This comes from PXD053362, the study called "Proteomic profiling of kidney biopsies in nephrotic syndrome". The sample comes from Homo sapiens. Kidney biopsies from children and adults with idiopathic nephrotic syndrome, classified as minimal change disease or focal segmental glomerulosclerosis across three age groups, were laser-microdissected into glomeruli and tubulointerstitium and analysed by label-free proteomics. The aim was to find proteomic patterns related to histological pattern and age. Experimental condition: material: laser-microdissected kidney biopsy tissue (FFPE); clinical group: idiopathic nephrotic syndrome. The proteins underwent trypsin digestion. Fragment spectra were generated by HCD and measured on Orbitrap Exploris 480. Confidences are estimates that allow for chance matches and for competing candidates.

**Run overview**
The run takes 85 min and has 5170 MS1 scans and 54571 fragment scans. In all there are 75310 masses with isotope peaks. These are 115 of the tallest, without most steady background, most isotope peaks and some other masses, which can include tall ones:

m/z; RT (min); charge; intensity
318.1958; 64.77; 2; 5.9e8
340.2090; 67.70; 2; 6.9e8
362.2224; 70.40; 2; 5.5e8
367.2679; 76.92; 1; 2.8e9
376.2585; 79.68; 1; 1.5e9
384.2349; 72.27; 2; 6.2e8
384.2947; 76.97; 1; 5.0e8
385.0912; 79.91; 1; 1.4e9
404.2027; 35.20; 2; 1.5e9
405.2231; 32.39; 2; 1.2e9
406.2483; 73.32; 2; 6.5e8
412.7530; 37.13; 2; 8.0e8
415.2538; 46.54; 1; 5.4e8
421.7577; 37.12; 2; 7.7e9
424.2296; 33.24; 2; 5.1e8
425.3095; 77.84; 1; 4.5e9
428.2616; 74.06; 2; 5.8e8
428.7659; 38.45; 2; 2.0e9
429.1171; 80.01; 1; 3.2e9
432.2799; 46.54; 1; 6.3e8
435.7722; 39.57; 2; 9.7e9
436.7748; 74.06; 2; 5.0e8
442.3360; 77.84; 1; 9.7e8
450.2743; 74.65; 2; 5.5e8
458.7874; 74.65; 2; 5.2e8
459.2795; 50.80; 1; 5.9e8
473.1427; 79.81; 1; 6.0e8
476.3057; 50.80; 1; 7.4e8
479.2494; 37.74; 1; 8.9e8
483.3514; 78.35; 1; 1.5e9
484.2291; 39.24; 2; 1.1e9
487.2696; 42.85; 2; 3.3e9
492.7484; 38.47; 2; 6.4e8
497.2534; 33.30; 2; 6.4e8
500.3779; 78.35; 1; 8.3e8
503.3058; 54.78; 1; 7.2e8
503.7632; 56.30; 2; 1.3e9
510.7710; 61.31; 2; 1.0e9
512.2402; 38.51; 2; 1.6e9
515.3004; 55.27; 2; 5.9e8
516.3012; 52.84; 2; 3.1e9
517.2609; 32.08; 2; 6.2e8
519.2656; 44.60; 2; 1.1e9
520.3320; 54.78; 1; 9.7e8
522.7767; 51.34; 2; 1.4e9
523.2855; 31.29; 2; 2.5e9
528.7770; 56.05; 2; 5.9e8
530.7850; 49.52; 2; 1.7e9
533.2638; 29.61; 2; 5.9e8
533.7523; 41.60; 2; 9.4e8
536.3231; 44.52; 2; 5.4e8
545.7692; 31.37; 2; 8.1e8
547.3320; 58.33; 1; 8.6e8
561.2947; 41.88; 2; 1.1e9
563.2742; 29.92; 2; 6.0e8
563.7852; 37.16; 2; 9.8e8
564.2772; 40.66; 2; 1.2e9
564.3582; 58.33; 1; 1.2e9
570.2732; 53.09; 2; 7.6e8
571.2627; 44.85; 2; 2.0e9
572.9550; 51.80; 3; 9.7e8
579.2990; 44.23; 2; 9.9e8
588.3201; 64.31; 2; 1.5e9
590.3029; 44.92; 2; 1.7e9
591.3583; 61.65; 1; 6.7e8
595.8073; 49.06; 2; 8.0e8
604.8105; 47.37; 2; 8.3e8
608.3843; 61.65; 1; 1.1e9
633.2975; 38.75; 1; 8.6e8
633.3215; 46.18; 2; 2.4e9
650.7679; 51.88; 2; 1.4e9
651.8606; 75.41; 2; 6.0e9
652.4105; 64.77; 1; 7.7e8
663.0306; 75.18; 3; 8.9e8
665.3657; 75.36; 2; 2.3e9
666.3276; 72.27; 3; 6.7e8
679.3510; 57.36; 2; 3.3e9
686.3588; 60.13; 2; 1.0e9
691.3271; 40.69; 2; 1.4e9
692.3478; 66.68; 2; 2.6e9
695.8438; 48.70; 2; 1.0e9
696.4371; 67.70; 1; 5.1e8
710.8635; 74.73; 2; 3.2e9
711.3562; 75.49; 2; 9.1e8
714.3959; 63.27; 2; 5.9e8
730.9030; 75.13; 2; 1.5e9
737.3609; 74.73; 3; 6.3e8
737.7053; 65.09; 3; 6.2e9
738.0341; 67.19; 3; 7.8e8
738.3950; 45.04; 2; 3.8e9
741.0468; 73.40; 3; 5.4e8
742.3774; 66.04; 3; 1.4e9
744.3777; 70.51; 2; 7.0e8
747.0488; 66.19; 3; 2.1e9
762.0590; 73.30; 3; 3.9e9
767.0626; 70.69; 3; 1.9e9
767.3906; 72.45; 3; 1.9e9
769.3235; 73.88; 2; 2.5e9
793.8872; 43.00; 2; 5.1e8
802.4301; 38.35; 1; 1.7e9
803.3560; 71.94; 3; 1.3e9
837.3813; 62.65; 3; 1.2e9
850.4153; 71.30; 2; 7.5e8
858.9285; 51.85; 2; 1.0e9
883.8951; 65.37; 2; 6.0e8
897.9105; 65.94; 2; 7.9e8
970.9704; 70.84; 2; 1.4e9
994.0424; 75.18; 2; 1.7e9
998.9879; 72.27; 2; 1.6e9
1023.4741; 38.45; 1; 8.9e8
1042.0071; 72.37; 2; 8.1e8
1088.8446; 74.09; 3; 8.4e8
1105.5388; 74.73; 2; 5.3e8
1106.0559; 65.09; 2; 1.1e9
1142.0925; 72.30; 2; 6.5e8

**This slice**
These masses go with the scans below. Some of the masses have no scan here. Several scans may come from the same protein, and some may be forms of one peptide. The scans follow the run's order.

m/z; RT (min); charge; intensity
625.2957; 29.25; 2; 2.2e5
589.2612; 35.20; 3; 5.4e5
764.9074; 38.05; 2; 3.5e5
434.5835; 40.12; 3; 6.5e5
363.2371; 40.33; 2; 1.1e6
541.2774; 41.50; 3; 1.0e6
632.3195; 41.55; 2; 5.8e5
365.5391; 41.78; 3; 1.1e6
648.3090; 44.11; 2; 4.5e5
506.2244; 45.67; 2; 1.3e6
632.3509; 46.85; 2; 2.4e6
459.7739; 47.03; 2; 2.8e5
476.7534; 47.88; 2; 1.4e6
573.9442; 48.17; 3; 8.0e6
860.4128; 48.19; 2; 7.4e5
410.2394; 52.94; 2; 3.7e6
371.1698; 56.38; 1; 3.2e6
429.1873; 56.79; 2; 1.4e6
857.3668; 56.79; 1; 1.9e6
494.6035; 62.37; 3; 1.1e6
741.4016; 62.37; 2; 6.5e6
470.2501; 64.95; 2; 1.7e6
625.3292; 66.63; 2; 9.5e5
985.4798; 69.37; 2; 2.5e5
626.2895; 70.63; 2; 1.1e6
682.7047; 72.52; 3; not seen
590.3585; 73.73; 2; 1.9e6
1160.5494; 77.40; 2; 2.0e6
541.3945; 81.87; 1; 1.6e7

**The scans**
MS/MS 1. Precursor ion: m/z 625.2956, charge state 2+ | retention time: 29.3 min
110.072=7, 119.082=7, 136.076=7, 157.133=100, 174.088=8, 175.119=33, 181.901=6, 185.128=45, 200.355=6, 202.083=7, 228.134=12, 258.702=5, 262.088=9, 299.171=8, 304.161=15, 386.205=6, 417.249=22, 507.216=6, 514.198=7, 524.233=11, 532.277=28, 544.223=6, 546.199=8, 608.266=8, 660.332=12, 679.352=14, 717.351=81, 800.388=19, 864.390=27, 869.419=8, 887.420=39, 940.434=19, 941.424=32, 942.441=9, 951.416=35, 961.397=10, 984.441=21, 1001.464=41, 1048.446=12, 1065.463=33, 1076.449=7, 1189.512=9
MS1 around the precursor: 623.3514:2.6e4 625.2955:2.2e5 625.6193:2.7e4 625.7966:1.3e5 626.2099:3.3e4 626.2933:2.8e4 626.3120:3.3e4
Shortlist:
1. ALNSM[Oxidation]GQDLER (99%)
Protein: Desmoglein-1 (DSG1, Q02413), a common contaminant
Peak labels:
  157.133 a2
  174.088 NS-CO internal
  175.119 y1
  185.128 b2
  202.083 NS internal
  228.134 LN internal
  299.171 b3
  304.161 y2
  386.205 b4
  417.249 y3
  524.233 y9-H2O++
  532.277 y4
  660.332 y5
  717.351 y6
  800.388 y7-CH4SO
  864.390 y7
  887.420 y8-CH4SO
  951.416 y8
  1001.464 y9-CH4SO
  1048.446 y9-NH3
  1065.463 y9

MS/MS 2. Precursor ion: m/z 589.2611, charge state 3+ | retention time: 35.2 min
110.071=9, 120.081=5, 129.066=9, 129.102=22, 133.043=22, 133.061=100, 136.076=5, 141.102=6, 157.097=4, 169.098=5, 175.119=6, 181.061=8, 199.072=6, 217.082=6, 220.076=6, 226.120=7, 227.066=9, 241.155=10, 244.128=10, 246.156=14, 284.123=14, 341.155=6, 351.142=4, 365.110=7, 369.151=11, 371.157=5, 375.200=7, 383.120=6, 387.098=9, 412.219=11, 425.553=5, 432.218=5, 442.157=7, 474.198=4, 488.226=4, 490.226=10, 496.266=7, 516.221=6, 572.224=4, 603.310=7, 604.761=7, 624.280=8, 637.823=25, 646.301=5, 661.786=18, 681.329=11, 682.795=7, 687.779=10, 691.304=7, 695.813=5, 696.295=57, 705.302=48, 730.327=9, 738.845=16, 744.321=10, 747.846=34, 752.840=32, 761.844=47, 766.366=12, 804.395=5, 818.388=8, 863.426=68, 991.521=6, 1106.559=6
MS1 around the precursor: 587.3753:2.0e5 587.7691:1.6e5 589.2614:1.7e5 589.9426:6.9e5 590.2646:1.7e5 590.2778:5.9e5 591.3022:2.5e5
Shortlist:
1. EDC[Carbamidomethyl]SPADKPYIDEAR (99%)
Protein: Carboxymethylenebutenolidase homolog (CMBL, Q96DG6)
Peak labels:
  133.043 imm(C(cam))
  136.076 imm(Y)
  175.119 y1
  217.082 a2
  227.066 b2-H2O
  246.156 y2
  284.123 PAD internal
  371.157 SPAD internal
  375.200 y3
  387.098 b3-H2O
  412.219 PADK internal
  432.218 y7++
  490.226 y4
  496.266 y8++
  603.310 y5
  637.823 y11++
  681.329 y12++
  687.779 b12-NH3++
  696.295 b12++
  752.840 y13-NH3++
  766.366 y6
  863.426 y7
  991.521 y8
  1106.559 y9

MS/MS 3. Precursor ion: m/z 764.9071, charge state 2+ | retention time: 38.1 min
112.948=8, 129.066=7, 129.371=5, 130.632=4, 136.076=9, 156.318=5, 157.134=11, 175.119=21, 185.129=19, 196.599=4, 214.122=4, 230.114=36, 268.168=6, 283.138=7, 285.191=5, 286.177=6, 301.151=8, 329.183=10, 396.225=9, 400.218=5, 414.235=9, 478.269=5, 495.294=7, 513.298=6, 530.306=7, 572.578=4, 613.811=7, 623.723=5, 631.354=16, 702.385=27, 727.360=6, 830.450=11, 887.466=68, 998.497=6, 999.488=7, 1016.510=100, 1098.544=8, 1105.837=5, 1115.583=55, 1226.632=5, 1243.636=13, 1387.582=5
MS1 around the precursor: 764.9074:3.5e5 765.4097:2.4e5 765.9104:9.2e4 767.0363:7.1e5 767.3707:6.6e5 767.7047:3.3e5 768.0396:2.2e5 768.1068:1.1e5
Shortlist:
1. LATQVEGQATNLQR (99%)
Protein: Junction plakoglobin (JUP, P14923)
Peak labels:
  157.134 a2
  175.119 y1
  185.129 b2
  230.114 TQ internal
  268.168 b3-H2O
  283.138 ATQ-H2O internal
  286.177 b3
  301.151 ATQ internal
  329.183 TQV internal
  396.225 b4-H2O
  400.218 ATQV internal
  414.235 b4
  495.294 b5-H2O
  513.298 b5
  530.306 y4
  613.811 y11-NH3++
  631.354 y5
  702.385 y6
  830.450 y7
  887.466 y8
  998.497 y9-H2O
  999.488 y9-NH3
  1016.510 y9
  1098.544 y10-NH3
  1115.583 y10
  1226.632 b12
  1243.636 y11

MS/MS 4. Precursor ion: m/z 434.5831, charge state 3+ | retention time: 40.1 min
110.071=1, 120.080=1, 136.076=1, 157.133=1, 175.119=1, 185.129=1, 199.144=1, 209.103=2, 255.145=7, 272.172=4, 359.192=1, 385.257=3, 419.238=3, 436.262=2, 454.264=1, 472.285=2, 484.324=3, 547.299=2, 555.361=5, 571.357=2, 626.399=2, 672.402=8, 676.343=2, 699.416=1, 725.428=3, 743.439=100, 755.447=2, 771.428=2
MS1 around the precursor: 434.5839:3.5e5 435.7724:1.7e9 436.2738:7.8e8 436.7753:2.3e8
Shortlist:
1. HAPLQEAAVIPR (99%)
Protein: Junction plakoglobin (JUP, P14923)
Peak labels:
  110.071 imm(H)
  175.119 y1
  209.103 b2
  255.145 y2-NH3
  272.172 y2
  385.257 y3
  419.238 b4
  484.324 y4
  547.299 b5
  555.361 y5
  626.399 y6
  676.343 b6
  755.447 y7

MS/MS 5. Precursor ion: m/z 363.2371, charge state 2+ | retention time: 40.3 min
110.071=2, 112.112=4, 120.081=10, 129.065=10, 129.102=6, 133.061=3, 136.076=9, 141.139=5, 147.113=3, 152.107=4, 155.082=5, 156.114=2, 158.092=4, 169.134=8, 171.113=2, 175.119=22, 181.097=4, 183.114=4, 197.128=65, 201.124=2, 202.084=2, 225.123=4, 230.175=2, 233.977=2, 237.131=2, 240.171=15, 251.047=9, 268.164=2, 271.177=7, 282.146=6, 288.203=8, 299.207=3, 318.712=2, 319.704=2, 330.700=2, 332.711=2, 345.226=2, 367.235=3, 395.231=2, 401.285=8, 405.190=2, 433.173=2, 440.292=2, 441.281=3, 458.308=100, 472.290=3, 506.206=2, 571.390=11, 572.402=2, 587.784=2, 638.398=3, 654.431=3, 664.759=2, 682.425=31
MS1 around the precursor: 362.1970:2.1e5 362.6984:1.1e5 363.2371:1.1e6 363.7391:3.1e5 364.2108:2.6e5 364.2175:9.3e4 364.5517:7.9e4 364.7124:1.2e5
Shortlist:
1. AT[Dehydrated]IGLIR (90%)
Protein: Junction plakoglobin (JUP, P14923)
Peak labels:
  155.082 b2
  158.092 y1-NH3
  169.134 T[Dehydrated]I-CO internal
  171.113 IG internal
  175.119 y1
  197.128 T[Dehydrated]I internal
  240.171 a3
  268.164 b3
  271.177 y2-NH3
  288.203 y2
  318.712 y6-H2O++
  367.235 T[Dehydrated]IGL internal
  401.285 y3
  441.281 y4-NH3
  458.308 y4
  571.390 y5
  654.431 y6

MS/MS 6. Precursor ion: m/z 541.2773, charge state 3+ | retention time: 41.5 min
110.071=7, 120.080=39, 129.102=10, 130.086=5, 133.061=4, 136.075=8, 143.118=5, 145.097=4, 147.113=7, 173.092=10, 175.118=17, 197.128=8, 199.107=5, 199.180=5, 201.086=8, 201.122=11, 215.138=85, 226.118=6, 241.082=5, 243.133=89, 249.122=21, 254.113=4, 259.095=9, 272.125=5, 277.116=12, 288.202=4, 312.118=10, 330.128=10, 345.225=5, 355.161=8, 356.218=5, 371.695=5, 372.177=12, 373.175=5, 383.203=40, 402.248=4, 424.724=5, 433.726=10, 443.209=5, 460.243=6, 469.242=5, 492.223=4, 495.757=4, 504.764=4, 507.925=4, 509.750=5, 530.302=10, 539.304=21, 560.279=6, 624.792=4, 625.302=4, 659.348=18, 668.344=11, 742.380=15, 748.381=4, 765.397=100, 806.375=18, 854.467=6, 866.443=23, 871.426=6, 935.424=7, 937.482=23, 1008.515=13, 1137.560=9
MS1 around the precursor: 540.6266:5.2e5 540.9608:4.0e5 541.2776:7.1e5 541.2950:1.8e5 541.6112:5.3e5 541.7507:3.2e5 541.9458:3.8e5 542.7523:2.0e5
Shortlist:
1. LELEEAATPEGHAVR (99%)
Protein: Laminin subunit alpha-5 (LAMA5, O15230)
Peak labels:
  110.071 imm(H)
  145.097 AT-CO internal
  173.092 AT internal
  175.118 y1
  199.107 TP internal
  201.086 EA internal
  215.138 a2
  243.133 b2
  254.113 EAA-H2O internal
  272.125 EAA internal
  312.118 EEA-H2O internal
  330.128 EEA internal
  345.225 y3
  356.218 b3
  372.177 ELE internal
  383.203 y7++
  424.724 y8-H2O++
  433.726 y8++
  443.209 LEEA internal
  460.243 y9-H2O++
  469.242 y9++
  495.757 y10-H2O++
  504.764 y10++
  539.304 y5
  560.279 y11-H2O++
  624.792 y12-H2O++
  668.344 y6
  765.397 y7
  866.443 y8
  937.482 y9
  1008.515 y10
  1137.560 y11

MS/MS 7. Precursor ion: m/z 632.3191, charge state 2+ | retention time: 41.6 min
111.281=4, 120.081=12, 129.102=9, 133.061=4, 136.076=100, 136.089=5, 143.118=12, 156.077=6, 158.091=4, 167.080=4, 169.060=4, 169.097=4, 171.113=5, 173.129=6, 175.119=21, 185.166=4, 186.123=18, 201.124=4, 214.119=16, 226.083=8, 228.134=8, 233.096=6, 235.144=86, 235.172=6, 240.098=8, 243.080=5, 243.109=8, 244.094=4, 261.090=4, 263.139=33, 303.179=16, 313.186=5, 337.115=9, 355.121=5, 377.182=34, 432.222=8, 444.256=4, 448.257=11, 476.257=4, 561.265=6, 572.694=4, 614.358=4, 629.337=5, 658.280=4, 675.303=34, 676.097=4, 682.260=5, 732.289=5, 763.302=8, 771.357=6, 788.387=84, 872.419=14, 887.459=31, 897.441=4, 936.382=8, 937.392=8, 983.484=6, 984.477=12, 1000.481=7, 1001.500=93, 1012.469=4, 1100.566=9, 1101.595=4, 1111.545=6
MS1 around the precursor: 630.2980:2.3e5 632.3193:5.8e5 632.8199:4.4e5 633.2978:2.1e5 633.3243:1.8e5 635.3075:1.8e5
Shortlist:
1. YVNVLNEEQR (99%)
Protein: Catalase (CAT, P04040)
Peak labels:
  136.076 imm(Y)
  158.091 y1-NH3
  175.119 y1
  186.123 VN-CO internal
  214.119 VN internal
  226.083 NE-H2O internal
  228.134 LN internal
  235.144 a2
  244.094 NE internal
  263.139 b2
  303.179 y2
  313.186 VNV internal
  377.182 b3
  432.222 y3
  448.257 a4
  476.257 b4
  561.265 y4
  658.280 y5-NH3
  675.303 y5
  771.357 y6-NH3
  788.387 y6
  887.459 y7
  983.484 y8-H2O
  984.477 y8-NH3
  1001.500 y8
  1100.566 y9

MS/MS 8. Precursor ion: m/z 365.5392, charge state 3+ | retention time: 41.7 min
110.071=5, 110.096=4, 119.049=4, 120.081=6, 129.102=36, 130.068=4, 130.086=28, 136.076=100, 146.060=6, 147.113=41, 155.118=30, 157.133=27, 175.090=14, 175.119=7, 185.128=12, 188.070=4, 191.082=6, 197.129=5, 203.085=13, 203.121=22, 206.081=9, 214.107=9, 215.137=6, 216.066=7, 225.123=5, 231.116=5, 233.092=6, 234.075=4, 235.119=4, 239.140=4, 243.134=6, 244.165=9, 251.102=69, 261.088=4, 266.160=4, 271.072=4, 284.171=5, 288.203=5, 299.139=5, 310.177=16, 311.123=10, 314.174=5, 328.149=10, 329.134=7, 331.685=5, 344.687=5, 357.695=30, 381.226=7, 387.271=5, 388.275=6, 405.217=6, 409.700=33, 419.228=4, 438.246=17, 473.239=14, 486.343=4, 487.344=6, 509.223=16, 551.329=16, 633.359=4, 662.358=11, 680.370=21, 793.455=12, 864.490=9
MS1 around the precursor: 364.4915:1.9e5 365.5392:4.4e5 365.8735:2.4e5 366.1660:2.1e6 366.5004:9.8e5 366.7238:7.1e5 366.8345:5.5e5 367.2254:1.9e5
Shortlist:
1. VMALELGPHK (99%)
Protein: L-xylulose reductase (DCXR, Q7Z4W1)
Peak labels:
  110.071 imm(H)
  129.102 y1-H2O
  130.086 y1-NH3
  147.113 y1
  203.121 a2
  231.116 b2
  266.160 y2-H2O
  284.171 y2
  331.685 y6-H2O++
  381.226 y3
  438.246 y4
  551.329 y5
  662.358 y6-H2O
  680.370 y6
  793.455 y7
  864.490 y8

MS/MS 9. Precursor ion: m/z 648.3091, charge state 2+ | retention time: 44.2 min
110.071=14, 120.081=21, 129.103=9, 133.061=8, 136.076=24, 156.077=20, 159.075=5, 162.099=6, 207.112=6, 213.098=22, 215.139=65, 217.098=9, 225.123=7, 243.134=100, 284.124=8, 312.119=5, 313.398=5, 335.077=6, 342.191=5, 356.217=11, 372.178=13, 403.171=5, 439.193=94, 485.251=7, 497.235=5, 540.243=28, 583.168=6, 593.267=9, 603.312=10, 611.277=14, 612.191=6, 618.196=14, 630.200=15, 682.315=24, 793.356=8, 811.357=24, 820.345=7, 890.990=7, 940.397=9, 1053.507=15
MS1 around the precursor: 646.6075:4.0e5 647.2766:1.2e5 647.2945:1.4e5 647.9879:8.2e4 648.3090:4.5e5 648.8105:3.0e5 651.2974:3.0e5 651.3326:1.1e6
Against scan 6, this peptide measures about 326.21 Da lighter. The peaks in common include that scan's b2 and b3. Shifted by that mass: scan 6's y5 to 213.098 (y2 here), y7 to 439.193 (y4 here), y8 to 540.243 (y5 here), y9 to 611.277 (y6 here), y10 to 682.315 (y7 here).
Shortlist:
1. LELEEAATPEGH (99%)
Protein: Laminin subunit alpha-5 (LAMA5, O15230)
Peak labels:
  110.071 imm(H)
  156.077 y1
  213.098 y2
  215.139 a2
  225.123 b2-H2O
  243.134 b2
  284.124 PEG internal
  356.217 b3
  372.178 ELE internal
  439.193 y4
  540.243 y5
  593.267 y6-H2O
  611.277 y6
  682.315 y7
  811.357 y8
  940.397 y9

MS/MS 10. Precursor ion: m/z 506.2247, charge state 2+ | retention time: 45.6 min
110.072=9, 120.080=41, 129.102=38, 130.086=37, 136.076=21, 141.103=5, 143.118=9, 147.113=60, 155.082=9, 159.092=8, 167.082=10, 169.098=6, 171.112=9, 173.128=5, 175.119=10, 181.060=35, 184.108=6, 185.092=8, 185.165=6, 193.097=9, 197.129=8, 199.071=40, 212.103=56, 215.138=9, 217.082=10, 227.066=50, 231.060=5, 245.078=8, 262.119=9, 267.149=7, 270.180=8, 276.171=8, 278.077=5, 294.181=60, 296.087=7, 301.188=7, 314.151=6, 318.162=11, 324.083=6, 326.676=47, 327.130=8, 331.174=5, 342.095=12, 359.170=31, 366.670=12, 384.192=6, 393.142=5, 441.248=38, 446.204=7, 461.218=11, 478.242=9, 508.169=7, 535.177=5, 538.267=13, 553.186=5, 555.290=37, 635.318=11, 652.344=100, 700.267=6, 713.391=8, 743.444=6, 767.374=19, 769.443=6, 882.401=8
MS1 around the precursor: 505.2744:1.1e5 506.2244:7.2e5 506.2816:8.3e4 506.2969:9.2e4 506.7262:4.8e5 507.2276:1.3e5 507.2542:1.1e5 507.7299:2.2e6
Shortlist:
1. EDDPNFFK (99%)
Protein: Glutamate dehydrogenase 1, mitochondrial (GLUD1, P00367) (or a close relative)
Peak labels:
  120.080 imm(F)
  129.102 y1-H2O
  130.086 y1-NH3
  147.113 y1
  184.108 PN-CO internal
  212.103 PN internal
  217.082 a2
  227.066 b2-H2O
  231.060 DD internal
  245.078 b2
  262.119 NF internal
  276.171 y2-H2O
  294.181 y2
  318.162 y5-NH3++
  326.676 y5++
  327.130 DPN internal
  342.095 b3-H2O
  359.170 PNF internal
  384.192 y6++
  441.248 y3
  538.267 y4-NH3
  553.186 b5-H2O
  555.290 y4
  635.318 y5-NH3
  652.344 y5
  767.374 y6
  882.401 y7

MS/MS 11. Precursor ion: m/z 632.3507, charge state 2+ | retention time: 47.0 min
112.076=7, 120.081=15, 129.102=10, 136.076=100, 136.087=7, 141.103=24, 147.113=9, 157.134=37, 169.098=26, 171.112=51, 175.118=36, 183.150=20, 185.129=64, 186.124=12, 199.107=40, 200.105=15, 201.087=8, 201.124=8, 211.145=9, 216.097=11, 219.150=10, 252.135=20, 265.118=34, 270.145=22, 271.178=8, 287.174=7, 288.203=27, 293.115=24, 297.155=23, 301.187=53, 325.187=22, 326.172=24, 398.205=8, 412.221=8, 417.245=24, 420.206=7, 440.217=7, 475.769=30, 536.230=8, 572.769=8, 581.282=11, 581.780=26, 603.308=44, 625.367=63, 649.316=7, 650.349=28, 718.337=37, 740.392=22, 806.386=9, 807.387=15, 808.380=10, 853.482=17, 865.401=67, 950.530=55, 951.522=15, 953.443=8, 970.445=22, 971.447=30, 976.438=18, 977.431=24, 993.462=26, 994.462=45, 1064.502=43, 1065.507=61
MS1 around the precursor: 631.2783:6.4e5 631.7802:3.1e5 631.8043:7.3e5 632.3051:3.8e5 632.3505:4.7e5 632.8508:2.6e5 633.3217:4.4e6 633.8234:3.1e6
Shortlist:
1. LAEPLDPVQPGK (99%)
Protein: Cytoplasmic aconitate hydratase (ACO1, P21399)
Peak labels:
  129.102 y1-H2O
  147.113 y1
  157.134 a2
  185.129 b2
  186.124 y2-H2O
  301.187 y3
  325.187 PVQ internal
  326.172 PLD internal
  412.221 y4-NH3
  440.217 DPVQ internal
  475.769 y9++
  625.367 y6
  650.349 PLDPVQ internal
  740.392 y7
  853.482 y8
  950.530 y9

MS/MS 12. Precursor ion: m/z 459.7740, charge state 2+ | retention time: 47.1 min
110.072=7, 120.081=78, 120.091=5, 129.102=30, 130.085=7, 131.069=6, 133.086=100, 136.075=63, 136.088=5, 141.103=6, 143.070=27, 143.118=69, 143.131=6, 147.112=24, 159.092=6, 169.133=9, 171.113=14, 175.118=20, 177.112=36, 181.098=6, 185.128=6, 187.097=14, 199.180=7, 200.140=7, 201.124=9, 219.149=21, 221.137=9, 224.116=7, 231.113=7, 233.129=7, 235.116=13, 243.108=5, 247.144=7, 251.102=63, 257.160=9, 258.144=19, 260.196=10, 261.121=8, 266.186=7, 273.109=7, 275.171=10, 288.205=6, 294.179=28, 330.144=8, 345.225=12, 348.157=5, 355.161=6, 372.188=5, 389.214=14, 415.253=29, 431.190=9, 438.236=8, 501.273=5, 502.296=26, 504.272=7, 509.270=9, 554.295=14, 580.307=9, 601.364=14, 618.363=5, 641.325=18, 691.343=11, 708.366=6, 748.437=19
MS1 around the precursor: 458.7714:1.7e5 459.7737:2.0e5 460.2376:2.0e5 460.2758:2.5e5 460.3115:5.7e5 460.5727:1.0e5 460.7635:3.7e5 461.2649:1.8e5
Shortlist:
1. GIFVINQK (99%)
Protein: Desmoglein-1 (DSG1, Q02413), a common contaminant
Peak labels:
  120.081 imm(F)
  129.102 y1-H2O
  130.085 y1-NH3
  143.118 a2
  147.112 y1
  171.113 b2
  257.160 y2-H2O
  258.144 y2-NH3
  275.171 y2
  372.188 y3-NH3
  389.214 y3
  502.296 y4
  601.364 y5
  748.437 y6

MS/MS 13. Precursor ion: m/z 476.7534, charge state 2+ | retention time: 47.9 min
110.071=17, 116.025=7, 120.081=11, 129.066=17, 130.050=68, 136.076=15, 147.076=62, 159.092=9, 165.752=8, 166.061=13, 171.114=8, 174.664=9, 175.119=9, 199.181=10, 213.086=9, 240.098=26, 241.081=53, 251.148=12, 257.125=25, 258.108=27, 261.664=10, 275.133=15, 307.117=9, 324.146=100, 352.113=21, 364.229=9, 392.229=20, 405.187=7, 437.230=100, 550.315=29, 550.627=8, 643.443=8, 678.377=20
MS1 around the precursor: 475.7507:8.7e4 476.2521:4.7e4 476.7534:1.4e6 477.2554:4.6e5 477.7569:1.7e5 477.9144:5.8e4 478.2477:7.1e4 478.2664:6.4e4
Shortlist:
1. WHLLQQQ (98%)
Protein: Keratin, type II cytoskeletal 78 (KRT78, Q8N1N4) (or a close relative), a common contaminant
Peak labels:
  110.071 imm(H)
  129.066 y1-H2O
  130.050 y1-NH3
  147.076 y1
  159.092 imm(W)
  251.148 HL internal
  257.125 y2-H2O
  258.108 y2-NH3
  275.133 y2
  324.146 b2
  437.230 b3
  550.315 b4
  678.377 b5

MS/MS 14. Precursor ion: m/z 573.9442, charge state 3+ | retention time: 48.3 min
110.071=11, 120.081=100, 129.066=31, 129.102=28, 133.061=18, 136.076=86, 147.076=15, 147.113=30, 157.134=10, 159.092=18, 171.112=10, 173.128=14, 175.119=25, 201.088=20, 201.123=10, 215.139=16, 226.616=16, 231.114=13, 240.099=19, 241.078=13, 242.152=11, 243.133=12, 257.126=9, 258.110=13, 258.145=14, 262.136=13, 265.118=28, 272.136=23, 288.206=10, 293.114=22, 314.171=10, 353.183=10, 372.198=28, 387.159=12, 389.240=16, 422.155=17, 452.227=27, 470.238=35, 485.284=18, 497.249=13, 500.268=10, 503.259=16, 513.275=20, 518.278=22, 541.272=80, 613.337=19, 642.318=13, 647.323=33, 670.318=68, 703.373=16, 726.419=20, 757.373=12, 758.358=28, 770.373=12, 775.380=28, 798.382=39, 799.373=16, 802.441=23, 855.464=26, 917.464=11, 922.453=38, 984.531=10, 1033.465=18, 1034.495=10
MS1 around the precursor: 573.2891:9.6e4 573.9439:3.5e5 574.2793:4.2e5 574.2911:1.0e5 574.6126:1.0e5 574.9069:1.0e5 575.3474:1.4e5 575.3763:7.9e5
Shortlist:
1. RDPTAEQFQEELEK (99%)
Protein: Caspase-14 (CASP14, P31944), a common contaminant
Peak labels:
  120.081 imm(F)
  129.102 y1-H2O
  147.113 y1
  201.088 AE internal
  215.139 EL-CO internal
  226.616 b4-H2O++
  240.099 EQ-H2O internal
  243.133 EL internal
  258.110 EQ internal
  258.145 y2-H2O
  262.136 b5-H2O++
  272.136 b2
  389.240 y3
  452.227 b4-H2O
  470.238 b4
  500.268 y4-H2O
  513.275 a5
  518.278 y4
  541.272 b5
  642.318 a6
  647.323 y5
  670.318 b6
  757.373 y6-H2O
  758.358 y6-NH3
  775.380 y6
  798.382 b7
  922.453 y7
  1033.465 y8-NH3

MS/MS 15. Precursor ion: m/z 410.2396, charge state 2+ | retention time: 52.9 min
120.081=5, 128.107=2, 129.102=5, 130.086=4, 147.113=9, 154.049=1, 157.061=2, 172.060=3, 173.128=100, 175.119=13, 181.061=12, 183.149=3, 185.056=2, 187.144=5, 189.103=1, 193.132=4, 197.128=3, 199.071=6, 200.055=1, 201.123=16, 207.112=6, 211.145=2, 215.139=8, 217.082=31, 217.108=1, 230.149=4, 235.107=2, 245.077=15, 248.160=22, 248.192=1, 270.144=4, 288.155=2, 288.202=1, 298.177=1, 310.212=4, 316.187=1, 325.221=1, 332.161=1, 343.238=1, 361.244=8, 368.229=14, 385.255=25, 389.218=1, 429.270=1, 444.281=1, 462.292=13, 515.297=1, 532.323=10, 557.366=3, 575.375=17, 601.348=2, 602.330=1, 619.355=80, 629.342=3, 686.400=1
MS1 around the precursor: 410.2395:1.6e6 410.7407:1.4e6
Shortlist:
1. SLSFPIR (98%)
Protein: Glutamate dehydrogenase 1, mitochondrial (GLUD1, P00367) (or a close relative)
Peak labels:
  120.081 imm(F)
  173.128 a2
  175.119 y1
  183.149 PI-CO internal
  201.123 b2
  207.112 SF-CO internal
  211.145 PI internal
  235.107 SF internal
  270.144 b3-H2O
  288.155 b3
  288.202 y2
  332.161 SFP internal
  368.229 y3-NH3
  385.255 y3
  515.297 y4-NH3
  532.323 y4
  601.348 y5-H2O
  602.330 y5-NH3
  619.355 y5

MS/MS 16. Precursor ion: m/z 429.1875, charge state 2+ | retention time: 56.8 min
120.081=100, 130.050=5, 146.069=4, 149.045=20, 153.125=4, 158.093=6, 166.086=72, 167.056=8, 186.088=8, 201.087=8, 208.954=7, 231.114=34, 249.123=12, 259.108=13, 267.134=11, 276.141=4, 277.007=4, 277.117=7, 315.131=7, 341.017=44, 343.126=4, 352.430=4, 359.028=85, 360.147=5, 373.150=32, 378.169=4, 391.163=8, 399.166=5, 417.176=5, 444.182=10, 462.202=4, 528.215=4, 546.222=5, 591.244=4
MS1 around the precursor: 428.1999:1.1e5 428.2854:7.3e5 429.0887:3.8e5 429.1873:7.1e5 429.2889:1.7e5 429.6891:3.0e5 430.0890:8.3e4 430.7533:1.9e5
Shortlist:
1. EFNAETF (98%)
Protein: Albumin (ALB, P02768)
Peak labels:
  120.081 imm(F)
  158.093 NA-CO internal
  166.086 y1
  186.088 NA internal
  201.087 AE internal
  249.123 a2
  259.108 b2-H2O
  267.134 y2
  277.117 b2
  315.131 NAE internal
  373.150 b3-H2O
  378.169 y3-H2O
  391.163 b3
  444.182 b4-H2O
  462.202 b4
  591.244 b5

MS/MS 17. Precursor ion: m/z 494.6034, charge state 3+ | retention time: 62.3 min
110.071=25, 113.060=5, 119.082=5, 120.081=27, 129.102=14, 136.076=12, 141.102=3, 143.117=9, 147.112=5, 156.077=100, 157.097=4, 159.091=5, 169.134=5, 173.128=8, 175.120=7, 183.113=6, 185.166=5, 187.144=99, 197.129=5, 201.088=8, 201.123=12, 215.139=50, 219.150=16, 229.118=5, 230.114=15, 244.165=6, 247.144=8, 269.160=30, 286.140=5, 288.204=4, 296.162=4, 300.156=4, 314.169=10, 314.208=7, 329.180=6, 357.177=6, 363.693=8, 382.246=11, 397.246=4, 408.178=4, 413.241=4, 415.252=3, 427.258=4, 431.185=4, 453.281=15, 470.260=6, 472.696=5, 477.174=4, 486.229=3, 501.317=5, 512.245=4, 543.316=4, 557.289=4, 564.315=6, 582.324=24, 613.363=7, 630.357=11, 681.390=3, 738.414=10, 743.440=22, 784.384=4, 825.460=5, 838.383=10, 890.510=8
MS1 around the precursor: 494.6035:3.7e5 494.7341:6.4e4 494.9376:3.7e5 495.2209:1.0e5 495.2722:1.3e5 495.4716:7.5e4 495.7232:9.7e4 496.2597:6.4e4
Shortlist:
1. TLVTQNSGVEALIH (99%)
Protein: Junction plakoglobin (JUP, P14923)
Peak labels:
  110.071 imm(H)
  129.102 GV-CO internal
  156.077 y1
  157.097 GV internal
  173.128 VT-CO internal
  183.113 VT-H2O internal
  187.144 a2
  197.129 b2-H2O
  201.088 EA internal
  201.123 VT internal
  215.139 b2
  229.118 VE internal
  230.114 TQ internal
  269.160 y2
  286.140 GVE internal
  296.162 EAL-H2O internal
  300.156 VEA internal
  314.169 EAL internal
  314.208 b3
  329.180 VTQ internal
  357.177 GVEA internal
  382.246 y3
  397.246 b4-H2O
  413.241 VEAL internal
  415.252 b4
  427.258 EALI internal
  431.185 TQNS internal
  453.281 y4
  543.316 b5
  564.315 y5-H2O
  582.324 y5
  681.390 y6
  738.414 y7
  784.384 b8-NH3
  825.460 y8

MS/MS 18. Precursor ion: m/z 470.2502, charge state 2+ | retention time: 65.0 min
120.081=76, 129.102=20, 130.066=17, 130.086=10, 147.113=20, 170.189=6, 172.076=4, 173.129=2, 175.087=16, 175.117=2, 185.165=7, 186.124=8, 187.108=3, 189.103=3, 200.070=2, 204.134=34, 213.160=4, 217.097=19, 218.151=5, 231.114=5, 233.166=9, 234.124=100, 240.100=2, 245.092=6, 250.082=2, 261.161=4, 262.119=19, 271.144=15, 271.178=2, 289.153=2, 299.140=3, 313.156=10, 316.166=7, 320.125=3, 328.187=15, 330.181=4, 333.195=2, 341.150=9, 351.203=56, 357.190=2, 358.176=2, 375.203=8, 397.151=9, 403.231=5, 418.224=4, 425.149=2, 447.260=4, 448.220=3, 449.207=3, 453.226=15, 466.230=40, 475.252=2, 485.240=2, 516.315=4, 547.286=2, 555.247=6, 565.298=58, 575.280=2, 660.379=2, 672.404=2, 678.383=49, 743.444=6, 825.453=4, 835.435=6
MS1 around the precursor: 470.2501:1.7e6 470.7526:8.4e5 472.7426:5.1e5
Shortlist:
1. NFLVDFGK (99%)
Protein: Methanethiol oxidase (SELENBP1, Q13228)
Peak labels:
  120.081 imm(F)
  129.102 y1-H2O
  130.086 y1-NH3
  147.113 y1
  185.165 LV-CO internal
  186.124 y2-H2O
  187.108 y2-NH3
  204.134 y2
  213.160 LV internal
  233.166 FL-CO internal
  234.124 a2
  245.092 b2-NH3
  261.161 FL internal
  262.119 b2
  320.125 DFG internal
  328.187 LVD internal
  333.195 y3-H2O
  351.203 y3
  357.190 b3-H2O
  358.176 b3-NH3
  375.203 b3
  448.220 y4-H2O
  449.207 y4-NH3
  466.230 y4
  475.252 FLVD internal
  547.286 y5-H2O
  565.298 y5
  660.379 y6-H2O
  678.383 y6
  825.453 y7

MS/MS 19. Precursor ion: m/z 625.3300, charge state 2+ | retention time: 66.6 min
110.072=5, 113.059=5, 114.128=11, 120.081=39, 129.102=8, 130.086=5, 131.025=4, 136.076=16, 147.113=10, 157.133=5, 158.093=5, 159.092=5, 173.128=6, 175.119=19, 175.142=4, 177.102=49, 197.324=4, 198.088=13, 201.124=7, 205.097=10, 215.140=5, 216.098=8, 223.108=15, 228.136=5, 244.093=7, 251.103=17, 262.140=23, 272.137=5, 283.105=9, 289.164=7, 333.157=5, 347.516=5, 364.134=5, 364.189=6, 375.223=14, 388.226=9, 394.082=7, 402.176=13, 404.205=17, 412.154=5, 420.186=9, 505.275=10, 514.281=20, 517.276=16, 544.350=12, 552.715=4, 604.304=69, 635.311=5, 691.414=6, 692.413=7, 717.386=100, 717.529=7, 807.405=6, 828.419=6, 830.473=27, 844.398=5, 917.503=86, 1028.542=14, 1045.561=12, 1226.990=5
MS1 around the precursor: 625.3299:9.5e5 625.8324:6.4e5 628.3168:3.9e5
Shortlist:
1. GFQSLLSEVNR (99%)
Protein: Serpin B8 (SERPINB8, P50452)
Peak labels:
  120.081 imm(F)
  158.093 y1-NH3
  173.128 SL-CO internal
  175.119 y1
  177.102 a2
  198.088 QS-H2O internal
  201.124 SL internal
  205.097 b2
  216.098 QS internal
  272.137 y2-NH3
  289.164 y2
  333.157 b3
  388.226 y3
  402.176 b4-H2O
  420.186 b4
  514.281 y9-H2O++
  517.276 y4
  604.304 y5
  717.386 y6
  830.473 y7
  917.503 y8
  1028.542 y9-NH3
  1045.561 y9

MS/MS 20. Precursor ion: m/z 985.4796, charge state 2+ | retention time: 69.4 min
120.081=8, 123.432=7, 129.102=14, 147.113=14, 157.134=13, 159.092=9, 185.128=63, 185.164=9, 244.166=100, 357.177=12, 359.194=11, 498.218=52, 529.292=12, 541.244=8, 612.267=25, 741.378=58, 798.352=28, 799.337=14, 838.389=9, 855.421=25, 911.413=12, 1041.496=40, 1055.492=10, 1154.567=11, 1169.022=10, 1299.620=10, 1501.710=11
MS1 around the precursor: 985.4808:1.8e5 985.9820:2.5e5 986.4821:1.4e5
Shortlist:
1. IAVGESDGSIWNPDGIDPK (99%)
Protein: Glutamate dehydrogenase 1, mitochondrial (GLUD1, P00367) (or a close relative)
Peak labels:
  129.102 y1-H2O
  147.113 y1
  157.134 a2
  159.092 imm(W)
  185.128 b2
  244.166 y2
  357.177 AVGE internal
  359.194 y3
  498.218 PDGID internal
  529.292 y5
  741.378 y7
  798.352 b9-H2O
  838.389 y8-NH3
  855.421 y8
  1041.496 y9
  1154.567 y10

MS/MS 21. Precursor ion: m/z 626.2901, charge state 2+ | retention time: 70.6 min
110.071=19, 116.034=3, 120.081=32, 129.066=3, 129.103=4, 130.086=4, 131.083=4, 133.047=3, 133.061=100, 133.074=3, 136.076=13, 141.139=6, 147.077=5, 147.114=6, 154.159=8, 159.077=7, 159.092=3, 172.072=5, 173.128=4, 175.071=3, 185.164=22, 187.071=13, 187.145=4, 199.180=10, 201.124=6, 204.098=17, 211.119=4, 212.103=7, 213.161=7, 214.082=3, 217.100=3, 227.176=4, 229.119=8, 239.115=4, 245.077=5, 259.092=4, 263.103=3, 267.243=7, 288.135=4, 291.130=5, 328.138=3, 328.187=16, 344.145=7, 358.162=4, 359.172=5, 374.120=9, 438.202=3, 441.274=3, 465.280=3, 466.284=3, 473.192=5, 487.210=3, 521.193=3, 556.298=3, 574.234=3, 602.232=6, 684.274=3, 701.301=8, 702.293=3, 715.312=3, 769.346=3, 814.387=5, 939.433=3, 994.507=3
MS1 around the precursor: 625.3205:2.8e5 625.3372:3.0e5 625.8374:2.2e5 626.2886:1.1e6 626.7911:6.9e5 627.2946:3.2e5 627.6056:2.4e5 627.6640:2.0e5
Shortlist:
1. VIDLDEEFSAN (99%)
Protein: Desmoglein-1 (DSG1, Q02413), a common contaminant
Peak labels:
  116.034 y1-NH3
  120.081 imm(F)
  131.083 SA-CO internal
  133.061 y1
  159.077 SA internal
  185.164 a2
  187.071 y2-NH3
  201.124 ID-CO internal
  204.098 y2
  213.161 b2
  229.119 ID internal
  245.077 DE internal
  259.092 EE internal
  291.130 y3
  328.187 b3
  344.145 DLD internal
  358.162 LDE internal
  374.120 DEE internal
  438.202 y4
  441.274 b4
  473.192 DLDE internal
  556.298 b5
  814.387 b7

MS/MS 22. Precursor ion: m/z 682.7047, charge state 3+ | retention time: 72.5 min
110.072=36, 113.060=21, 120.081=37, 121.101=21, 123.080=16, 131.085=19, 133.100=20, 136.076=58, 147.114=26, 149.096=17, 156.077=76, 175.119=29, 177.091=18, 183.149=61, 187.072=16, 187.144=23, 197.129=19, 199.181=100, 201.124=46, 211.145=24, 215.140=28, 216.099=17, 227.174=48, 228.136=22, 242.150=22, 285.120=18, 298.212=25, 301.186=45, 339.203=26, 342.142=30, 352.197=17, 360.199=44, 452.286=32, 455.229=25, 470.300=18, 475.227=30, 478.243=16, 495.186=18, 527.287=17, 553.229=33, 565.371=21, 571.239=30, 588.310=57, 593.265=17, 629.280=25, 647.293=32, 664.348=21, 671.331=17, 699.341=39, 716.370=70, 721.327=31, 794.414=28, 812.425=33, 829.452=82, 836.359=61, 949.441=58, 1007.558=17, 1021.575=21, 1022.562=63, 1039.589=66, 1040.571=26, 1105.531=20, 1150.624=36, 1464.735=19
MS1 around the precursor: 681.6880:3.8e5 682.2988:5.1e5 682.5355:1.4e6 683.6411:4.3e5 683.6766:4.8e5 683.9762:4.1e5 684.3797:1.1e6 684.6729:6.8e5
Shortlist:
1. IISSTTTNANVILQIDNAR selected as M+2 (40%)
2. IISSTTTNAN[Deamidated]VILQIDNAR selected as M+1 (25%)
3. IISSTTTN[Deamidated]ANVILQIDNAR selected as M+1 (25%)
Deamidation and a 13C precursor both add about 1 Da.
Protein: Keratin, type I cytoskeletal 28 (KRT28, Q7Z3Y7) (or a close relative), a common contaminant
Peak labels (best match):
  175.119 y1
  199.181 a2
  227.174 b2
  360.199 y3
  475.227 y4
  588.310 y5
  699.341 y6-NH3
  716.370 y6
  812.425 y7-NH3
  829.452 y7
  1022.562 p++

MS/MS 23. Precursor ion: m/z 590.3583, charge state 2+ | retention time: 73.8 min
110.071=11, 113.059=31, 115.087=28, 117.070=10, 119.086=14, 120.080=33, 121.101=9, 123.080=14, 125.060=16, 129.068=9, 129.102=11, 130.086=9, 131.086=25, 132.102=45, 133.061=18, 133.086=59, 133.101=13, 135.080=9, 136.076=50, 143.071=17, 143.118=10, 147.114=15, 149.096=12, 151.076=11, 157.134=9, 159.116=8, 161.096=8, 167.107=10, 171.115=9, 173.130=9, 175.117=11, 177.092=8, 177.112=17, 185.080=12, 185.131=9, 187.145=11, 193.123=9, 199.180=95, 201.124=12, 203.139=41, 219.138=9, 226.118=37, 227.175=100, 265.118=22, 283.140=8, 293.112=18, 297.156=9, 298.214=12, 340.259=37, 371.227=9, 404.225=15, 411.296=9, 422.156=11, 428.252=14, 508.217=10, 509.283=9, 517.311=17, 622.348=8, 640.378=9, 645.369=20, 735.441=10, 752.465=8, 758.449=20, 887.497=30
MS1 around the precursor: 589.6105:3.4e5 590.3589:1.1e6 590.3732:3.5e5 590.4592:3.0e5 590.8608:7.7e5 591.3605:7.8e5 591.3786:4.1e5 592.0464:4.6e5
Shortlist:
1. LIILANGGPQAL (75%)
2. something unlisted (25%)
Protein: Junction plakoglobin (JUP, P14923), if the peptide is right
Peak labels:
  132.102 y1
  199.180 a2
  203.139 y2
  227.175 b2
  283.140 GPQ internal
  297.156 PQA internal
  298.214 ILA internal
  340.259 b3
  411.296 IILA internal
  428.252 y4
  735.441 b8-NH3
  752.465 b8

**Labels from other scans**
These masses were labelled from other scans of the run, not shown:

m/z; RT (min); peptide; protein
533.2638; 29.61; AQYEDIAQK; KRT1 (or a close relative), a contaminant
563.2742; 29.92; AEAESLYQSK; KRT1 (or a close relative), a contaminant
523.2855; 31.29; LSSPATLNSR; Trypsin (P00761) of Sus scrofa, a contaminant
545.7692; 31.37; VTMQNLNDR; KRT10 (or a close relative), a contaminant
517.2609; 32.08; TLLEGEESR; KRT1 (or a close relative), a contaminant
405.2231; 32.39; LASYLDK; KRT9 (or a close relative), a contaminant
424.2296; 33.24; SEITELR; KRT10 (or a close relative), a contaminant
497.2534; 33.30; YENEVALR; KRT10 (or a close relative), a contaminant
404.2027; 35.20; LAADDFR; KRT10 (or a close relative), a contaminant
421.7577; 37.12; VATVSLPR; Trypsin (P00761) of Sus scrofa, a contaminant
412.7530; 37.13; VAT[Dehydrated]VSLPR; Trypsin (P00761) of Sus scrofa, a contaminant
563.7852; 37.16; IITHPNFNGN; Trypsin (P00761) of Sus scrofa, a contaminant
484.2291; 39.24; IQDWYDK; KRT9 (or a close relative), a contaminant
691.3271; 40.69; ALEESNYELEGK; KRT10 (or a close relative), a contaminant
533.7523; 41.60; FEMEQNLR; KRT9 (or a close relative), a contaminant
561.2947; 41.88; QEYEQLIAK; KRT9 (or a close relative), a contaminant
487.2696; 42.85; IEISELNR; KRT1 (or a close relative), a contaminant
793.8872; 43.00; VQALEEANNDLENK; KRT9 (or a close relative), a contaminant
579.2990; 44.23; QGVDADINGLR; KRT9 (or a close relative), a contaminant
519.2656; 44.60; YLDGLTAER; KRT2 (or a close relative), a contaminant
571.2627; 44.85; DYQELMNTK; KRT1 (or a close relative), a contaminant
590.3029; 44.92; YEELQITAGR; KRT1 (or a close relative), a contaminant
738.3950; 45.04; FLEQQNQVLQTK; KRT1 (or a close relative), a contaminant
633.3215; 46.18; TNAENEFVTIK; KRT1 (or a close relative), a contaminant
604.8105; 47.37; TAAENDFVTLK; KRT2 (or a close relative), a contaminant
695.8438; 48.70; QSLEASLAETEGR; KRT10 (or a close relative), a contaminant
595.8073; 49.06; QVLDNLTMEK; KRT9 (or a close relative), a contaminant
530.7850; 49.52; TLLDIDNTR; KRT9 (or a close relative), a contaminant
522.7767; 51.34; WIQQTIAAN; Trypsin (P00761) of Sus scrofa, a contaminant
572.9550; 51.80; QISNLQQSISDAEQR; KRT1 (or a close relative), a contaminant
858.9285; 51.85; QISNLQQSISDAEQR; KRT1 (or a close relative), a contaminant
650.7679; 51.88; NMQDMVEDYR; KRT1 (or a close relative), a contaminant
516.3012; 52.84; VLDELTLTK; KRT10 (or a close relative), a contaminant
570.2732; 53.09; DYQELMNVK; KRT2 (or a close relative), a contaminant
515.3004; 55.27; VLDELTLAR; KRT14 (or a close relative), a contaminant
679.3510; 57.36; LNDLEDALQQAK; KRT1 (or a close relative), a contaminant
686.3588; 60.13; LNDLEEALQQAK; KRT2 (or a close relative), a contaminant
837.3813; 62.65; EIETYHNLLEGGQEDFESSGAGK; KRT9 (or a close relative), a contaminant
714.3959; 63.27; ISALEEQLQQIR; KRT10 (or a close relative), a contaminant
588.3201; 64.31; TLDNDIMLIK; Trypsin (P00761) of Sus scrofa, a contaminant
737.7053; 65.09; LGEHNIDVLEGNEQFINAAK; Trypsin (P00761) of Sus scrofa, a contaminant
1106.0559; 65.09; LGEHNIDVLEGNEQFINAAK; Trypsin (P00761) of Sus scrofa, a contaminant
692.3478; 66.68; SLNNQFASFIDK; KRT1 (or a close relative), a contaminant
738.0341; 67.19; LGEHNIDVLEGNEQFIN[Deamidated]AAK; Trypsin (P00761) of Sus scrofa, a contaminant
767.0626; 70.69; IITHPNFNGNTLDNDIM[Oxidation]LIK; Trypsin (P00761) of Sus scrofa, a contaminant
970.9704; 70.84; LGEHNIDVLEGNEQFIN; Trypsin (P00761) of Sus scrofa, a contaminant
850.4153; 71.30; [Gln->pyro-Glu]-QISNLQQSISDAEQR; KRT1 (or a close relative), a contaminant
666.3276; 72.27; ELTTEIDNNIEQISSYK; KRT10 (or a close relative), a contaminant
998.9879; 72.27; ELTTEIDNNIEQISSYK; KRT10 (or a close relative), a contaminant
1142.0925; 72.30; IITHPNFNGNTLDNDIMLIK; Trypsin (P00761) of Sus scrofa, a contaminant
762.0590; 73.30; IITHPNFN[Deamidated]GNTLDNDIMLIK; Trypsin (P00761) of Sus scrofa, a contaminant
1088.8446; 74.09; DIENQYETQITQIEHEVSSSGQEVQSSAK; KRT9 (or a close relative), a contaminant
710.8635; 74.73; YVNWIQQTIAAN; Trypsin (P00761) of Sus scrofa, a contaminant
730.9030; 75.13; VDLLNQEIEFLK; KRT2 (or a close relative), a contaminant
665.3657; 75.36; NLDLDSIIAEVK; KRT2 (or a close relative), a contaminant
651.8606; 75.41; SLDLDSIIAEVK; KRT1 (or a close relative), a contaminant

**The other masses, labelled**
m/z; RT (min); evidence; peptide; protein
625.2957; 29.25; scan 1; ALNSM[Oxidation]GQDLER; DSG1, a contaminant
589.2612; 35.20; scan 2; EDC[Carbamidomethyl]SPADKPYIDEAR; CMBL
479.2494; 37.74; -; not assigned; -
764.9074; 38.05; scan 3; LATQVEGQATNLQR; JUP
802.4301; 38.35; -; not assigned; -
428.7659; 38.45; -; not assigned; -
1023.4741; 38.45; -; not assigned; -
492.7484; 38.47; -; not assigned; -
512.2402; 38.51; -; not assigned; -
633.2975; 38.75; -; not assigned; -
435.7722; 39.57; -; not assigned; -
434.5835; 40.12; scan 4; HAPLQEAAVIPR; JUP
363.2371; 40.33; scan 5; AT[Dehydrated]IGLIR; JUP
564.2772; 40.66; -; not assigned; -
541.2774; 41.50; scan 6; LELEEAATPEGHAVR; LAMA5
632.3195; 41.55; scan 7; YVNVLNEEQR; CAT
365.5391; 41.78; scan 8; VMALELGPHK; DCXR
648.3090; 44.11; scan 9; LELEEAATPEGH; LAMA5
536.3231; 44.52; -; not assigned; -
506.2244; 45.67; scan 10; EDDPNFFK; GLUD1 (or a close relative)
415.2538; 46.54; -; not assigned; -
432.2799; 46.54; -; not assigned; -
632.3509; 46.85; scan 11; LAEPLDPVQPGK; ACO1
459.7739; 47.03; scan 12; GIFVINQK; DSG1, a contaminant
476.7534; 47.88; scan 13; WHLLQQQ; KRT78 (or a close relative), a contaminant
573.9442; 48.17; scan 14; RDPTAEQFQEELEK; CASP14, a contaminant
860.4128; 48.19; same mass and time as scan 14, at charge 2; RDPTAEQFQEELEK; CASP14, a contaminant
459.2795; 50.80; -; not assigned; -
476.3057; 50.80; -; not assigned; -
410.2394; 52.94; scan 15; SLSFPIR; GLUD1 (or a close relative)
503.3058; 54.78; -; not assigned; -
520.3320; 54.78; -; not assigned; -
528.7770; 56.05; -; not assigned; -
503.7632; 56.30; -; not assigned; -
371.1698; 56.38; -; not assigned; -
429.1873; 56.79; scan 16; EFNAETF; ALB
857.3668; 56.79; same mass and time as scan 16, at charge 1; EFNAETF; ALB
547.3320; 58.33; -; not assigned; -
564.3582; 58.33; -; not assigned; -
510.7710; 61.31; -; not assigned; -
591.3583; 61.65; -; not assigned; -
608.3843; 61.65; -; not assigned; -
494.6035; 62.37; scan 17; TLVTQNSGVEALIH; JUP
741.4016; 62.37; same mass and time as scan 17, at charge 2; TLVTQNSGVEALIH; JUP
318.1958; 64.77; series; probably a PEG-type polymer or detergent, in a series 44.026 Da apart in neutral mass; -
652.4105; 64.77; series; probably a PEG-type polymer or detergent, in a series 44.026 Da apart in neutral mass; -
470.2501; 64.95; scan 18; NFLVDFGK; SELENBP1
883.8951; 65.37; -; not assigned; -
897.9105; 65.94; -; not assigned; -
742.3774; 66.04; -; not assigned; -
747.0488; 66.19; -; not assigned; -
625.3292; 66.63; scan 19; GFQSLLSEVNR; SERPINB8
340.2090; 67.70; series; probably a PEG-type polymer or detergent, in a series 44.026 Da apart in neutral mass; -
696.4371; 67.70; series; probably a PEG-type polymer or detergent, in a series 44.026 Da apart in neutral mass; -
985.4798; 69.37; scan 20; IAVGESDGSIWNPDGIDPK; GLUD1 (or a close relative)
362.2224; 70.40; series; probably a PEG-type polymer or detergent, in a series 44.026 Da apart in neutral mass; -
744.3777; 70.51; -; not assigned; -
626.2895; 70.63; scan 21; VIDLDEEFSAN; DSG1, a contaminant
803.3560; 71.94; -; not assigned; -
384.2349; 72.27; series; probably a PEG-type polymer or detergent, in a series 44.026 Da apart in neutral mass; -
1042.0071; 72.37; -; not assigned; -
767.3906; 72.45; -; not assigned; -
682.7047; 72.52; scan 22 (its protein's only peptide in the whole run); IISSTTTNANVILQIDNAR selected as M+2 (uncertain); KRT28 (or a close relative), a contaminant (rests on one peptide)
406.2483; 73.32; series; probably a PEG-type polymer or detergent, in a series 44.026 Da apart in neutral mass; -
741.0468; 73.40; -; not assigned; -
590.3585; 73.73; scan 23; LIILANGGPQAL (uncertain); JUP, if the peptide is right
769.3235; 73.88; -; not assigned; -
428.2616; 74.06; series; probably a PEG-type polymer or detergent, in a series 44.026 Da apart in neutral mass; -
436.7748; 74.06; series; probably a PEG-type polymer or detergent, in a series 44.026 Da apart in neutral mass; -
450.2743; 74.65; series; probably a PEG-type polymer or detergent, in a series 44.026 Da apart in neutral mass; -
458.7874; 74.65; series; probably a PEG-type polymer or detergent, in a series 44.026 Da apart in neutral mass; -
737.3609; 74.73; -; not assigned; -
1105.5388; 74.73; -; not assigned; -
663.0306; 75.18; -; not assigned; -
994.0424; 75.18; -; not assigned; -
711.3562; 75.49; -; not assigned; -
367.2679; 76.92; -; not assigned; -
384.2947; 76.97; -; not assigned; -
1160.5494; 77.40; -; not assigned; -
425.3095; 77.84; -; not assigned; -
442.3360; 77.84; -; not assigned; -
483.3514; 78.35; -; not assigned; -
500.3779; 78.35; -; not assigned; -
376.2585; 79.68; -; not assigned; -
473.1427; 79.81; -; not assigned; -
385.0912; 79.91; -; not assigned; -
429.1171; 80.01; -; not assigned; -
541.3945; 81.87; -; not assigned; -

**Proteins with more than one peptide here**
- Scans 1, 12 and 21: 3 peptides of Desmoglein-1 (DSG1, Q02413), a common contaminant. These scans cover residues 98-105, 129-139 and 292-302 of its 1049 residues.
- Scans 3, 4, 5 and 17: 4 peptides of Junction plakoglobin (JUP, P14923). These scans cover residues 102-115, 427-440, 500-506 and 515-526 of its 745 residues. Scan 23 may belong here too.
- Scans 6 and 9: 2 peptides of Laminin subunit alpha-5 (LAMA5, O15230). These scans cover residues 876-890 of its 3695 residues.
- Scans 10, 15 and 20: 3 peptides of Glutamate dehydrogenase 1, mitochondrial (GLUD1, P00367). These scans cover residues 61-68, 117-123 and 328-346 of its 558 residues. Each could also come from a close relative.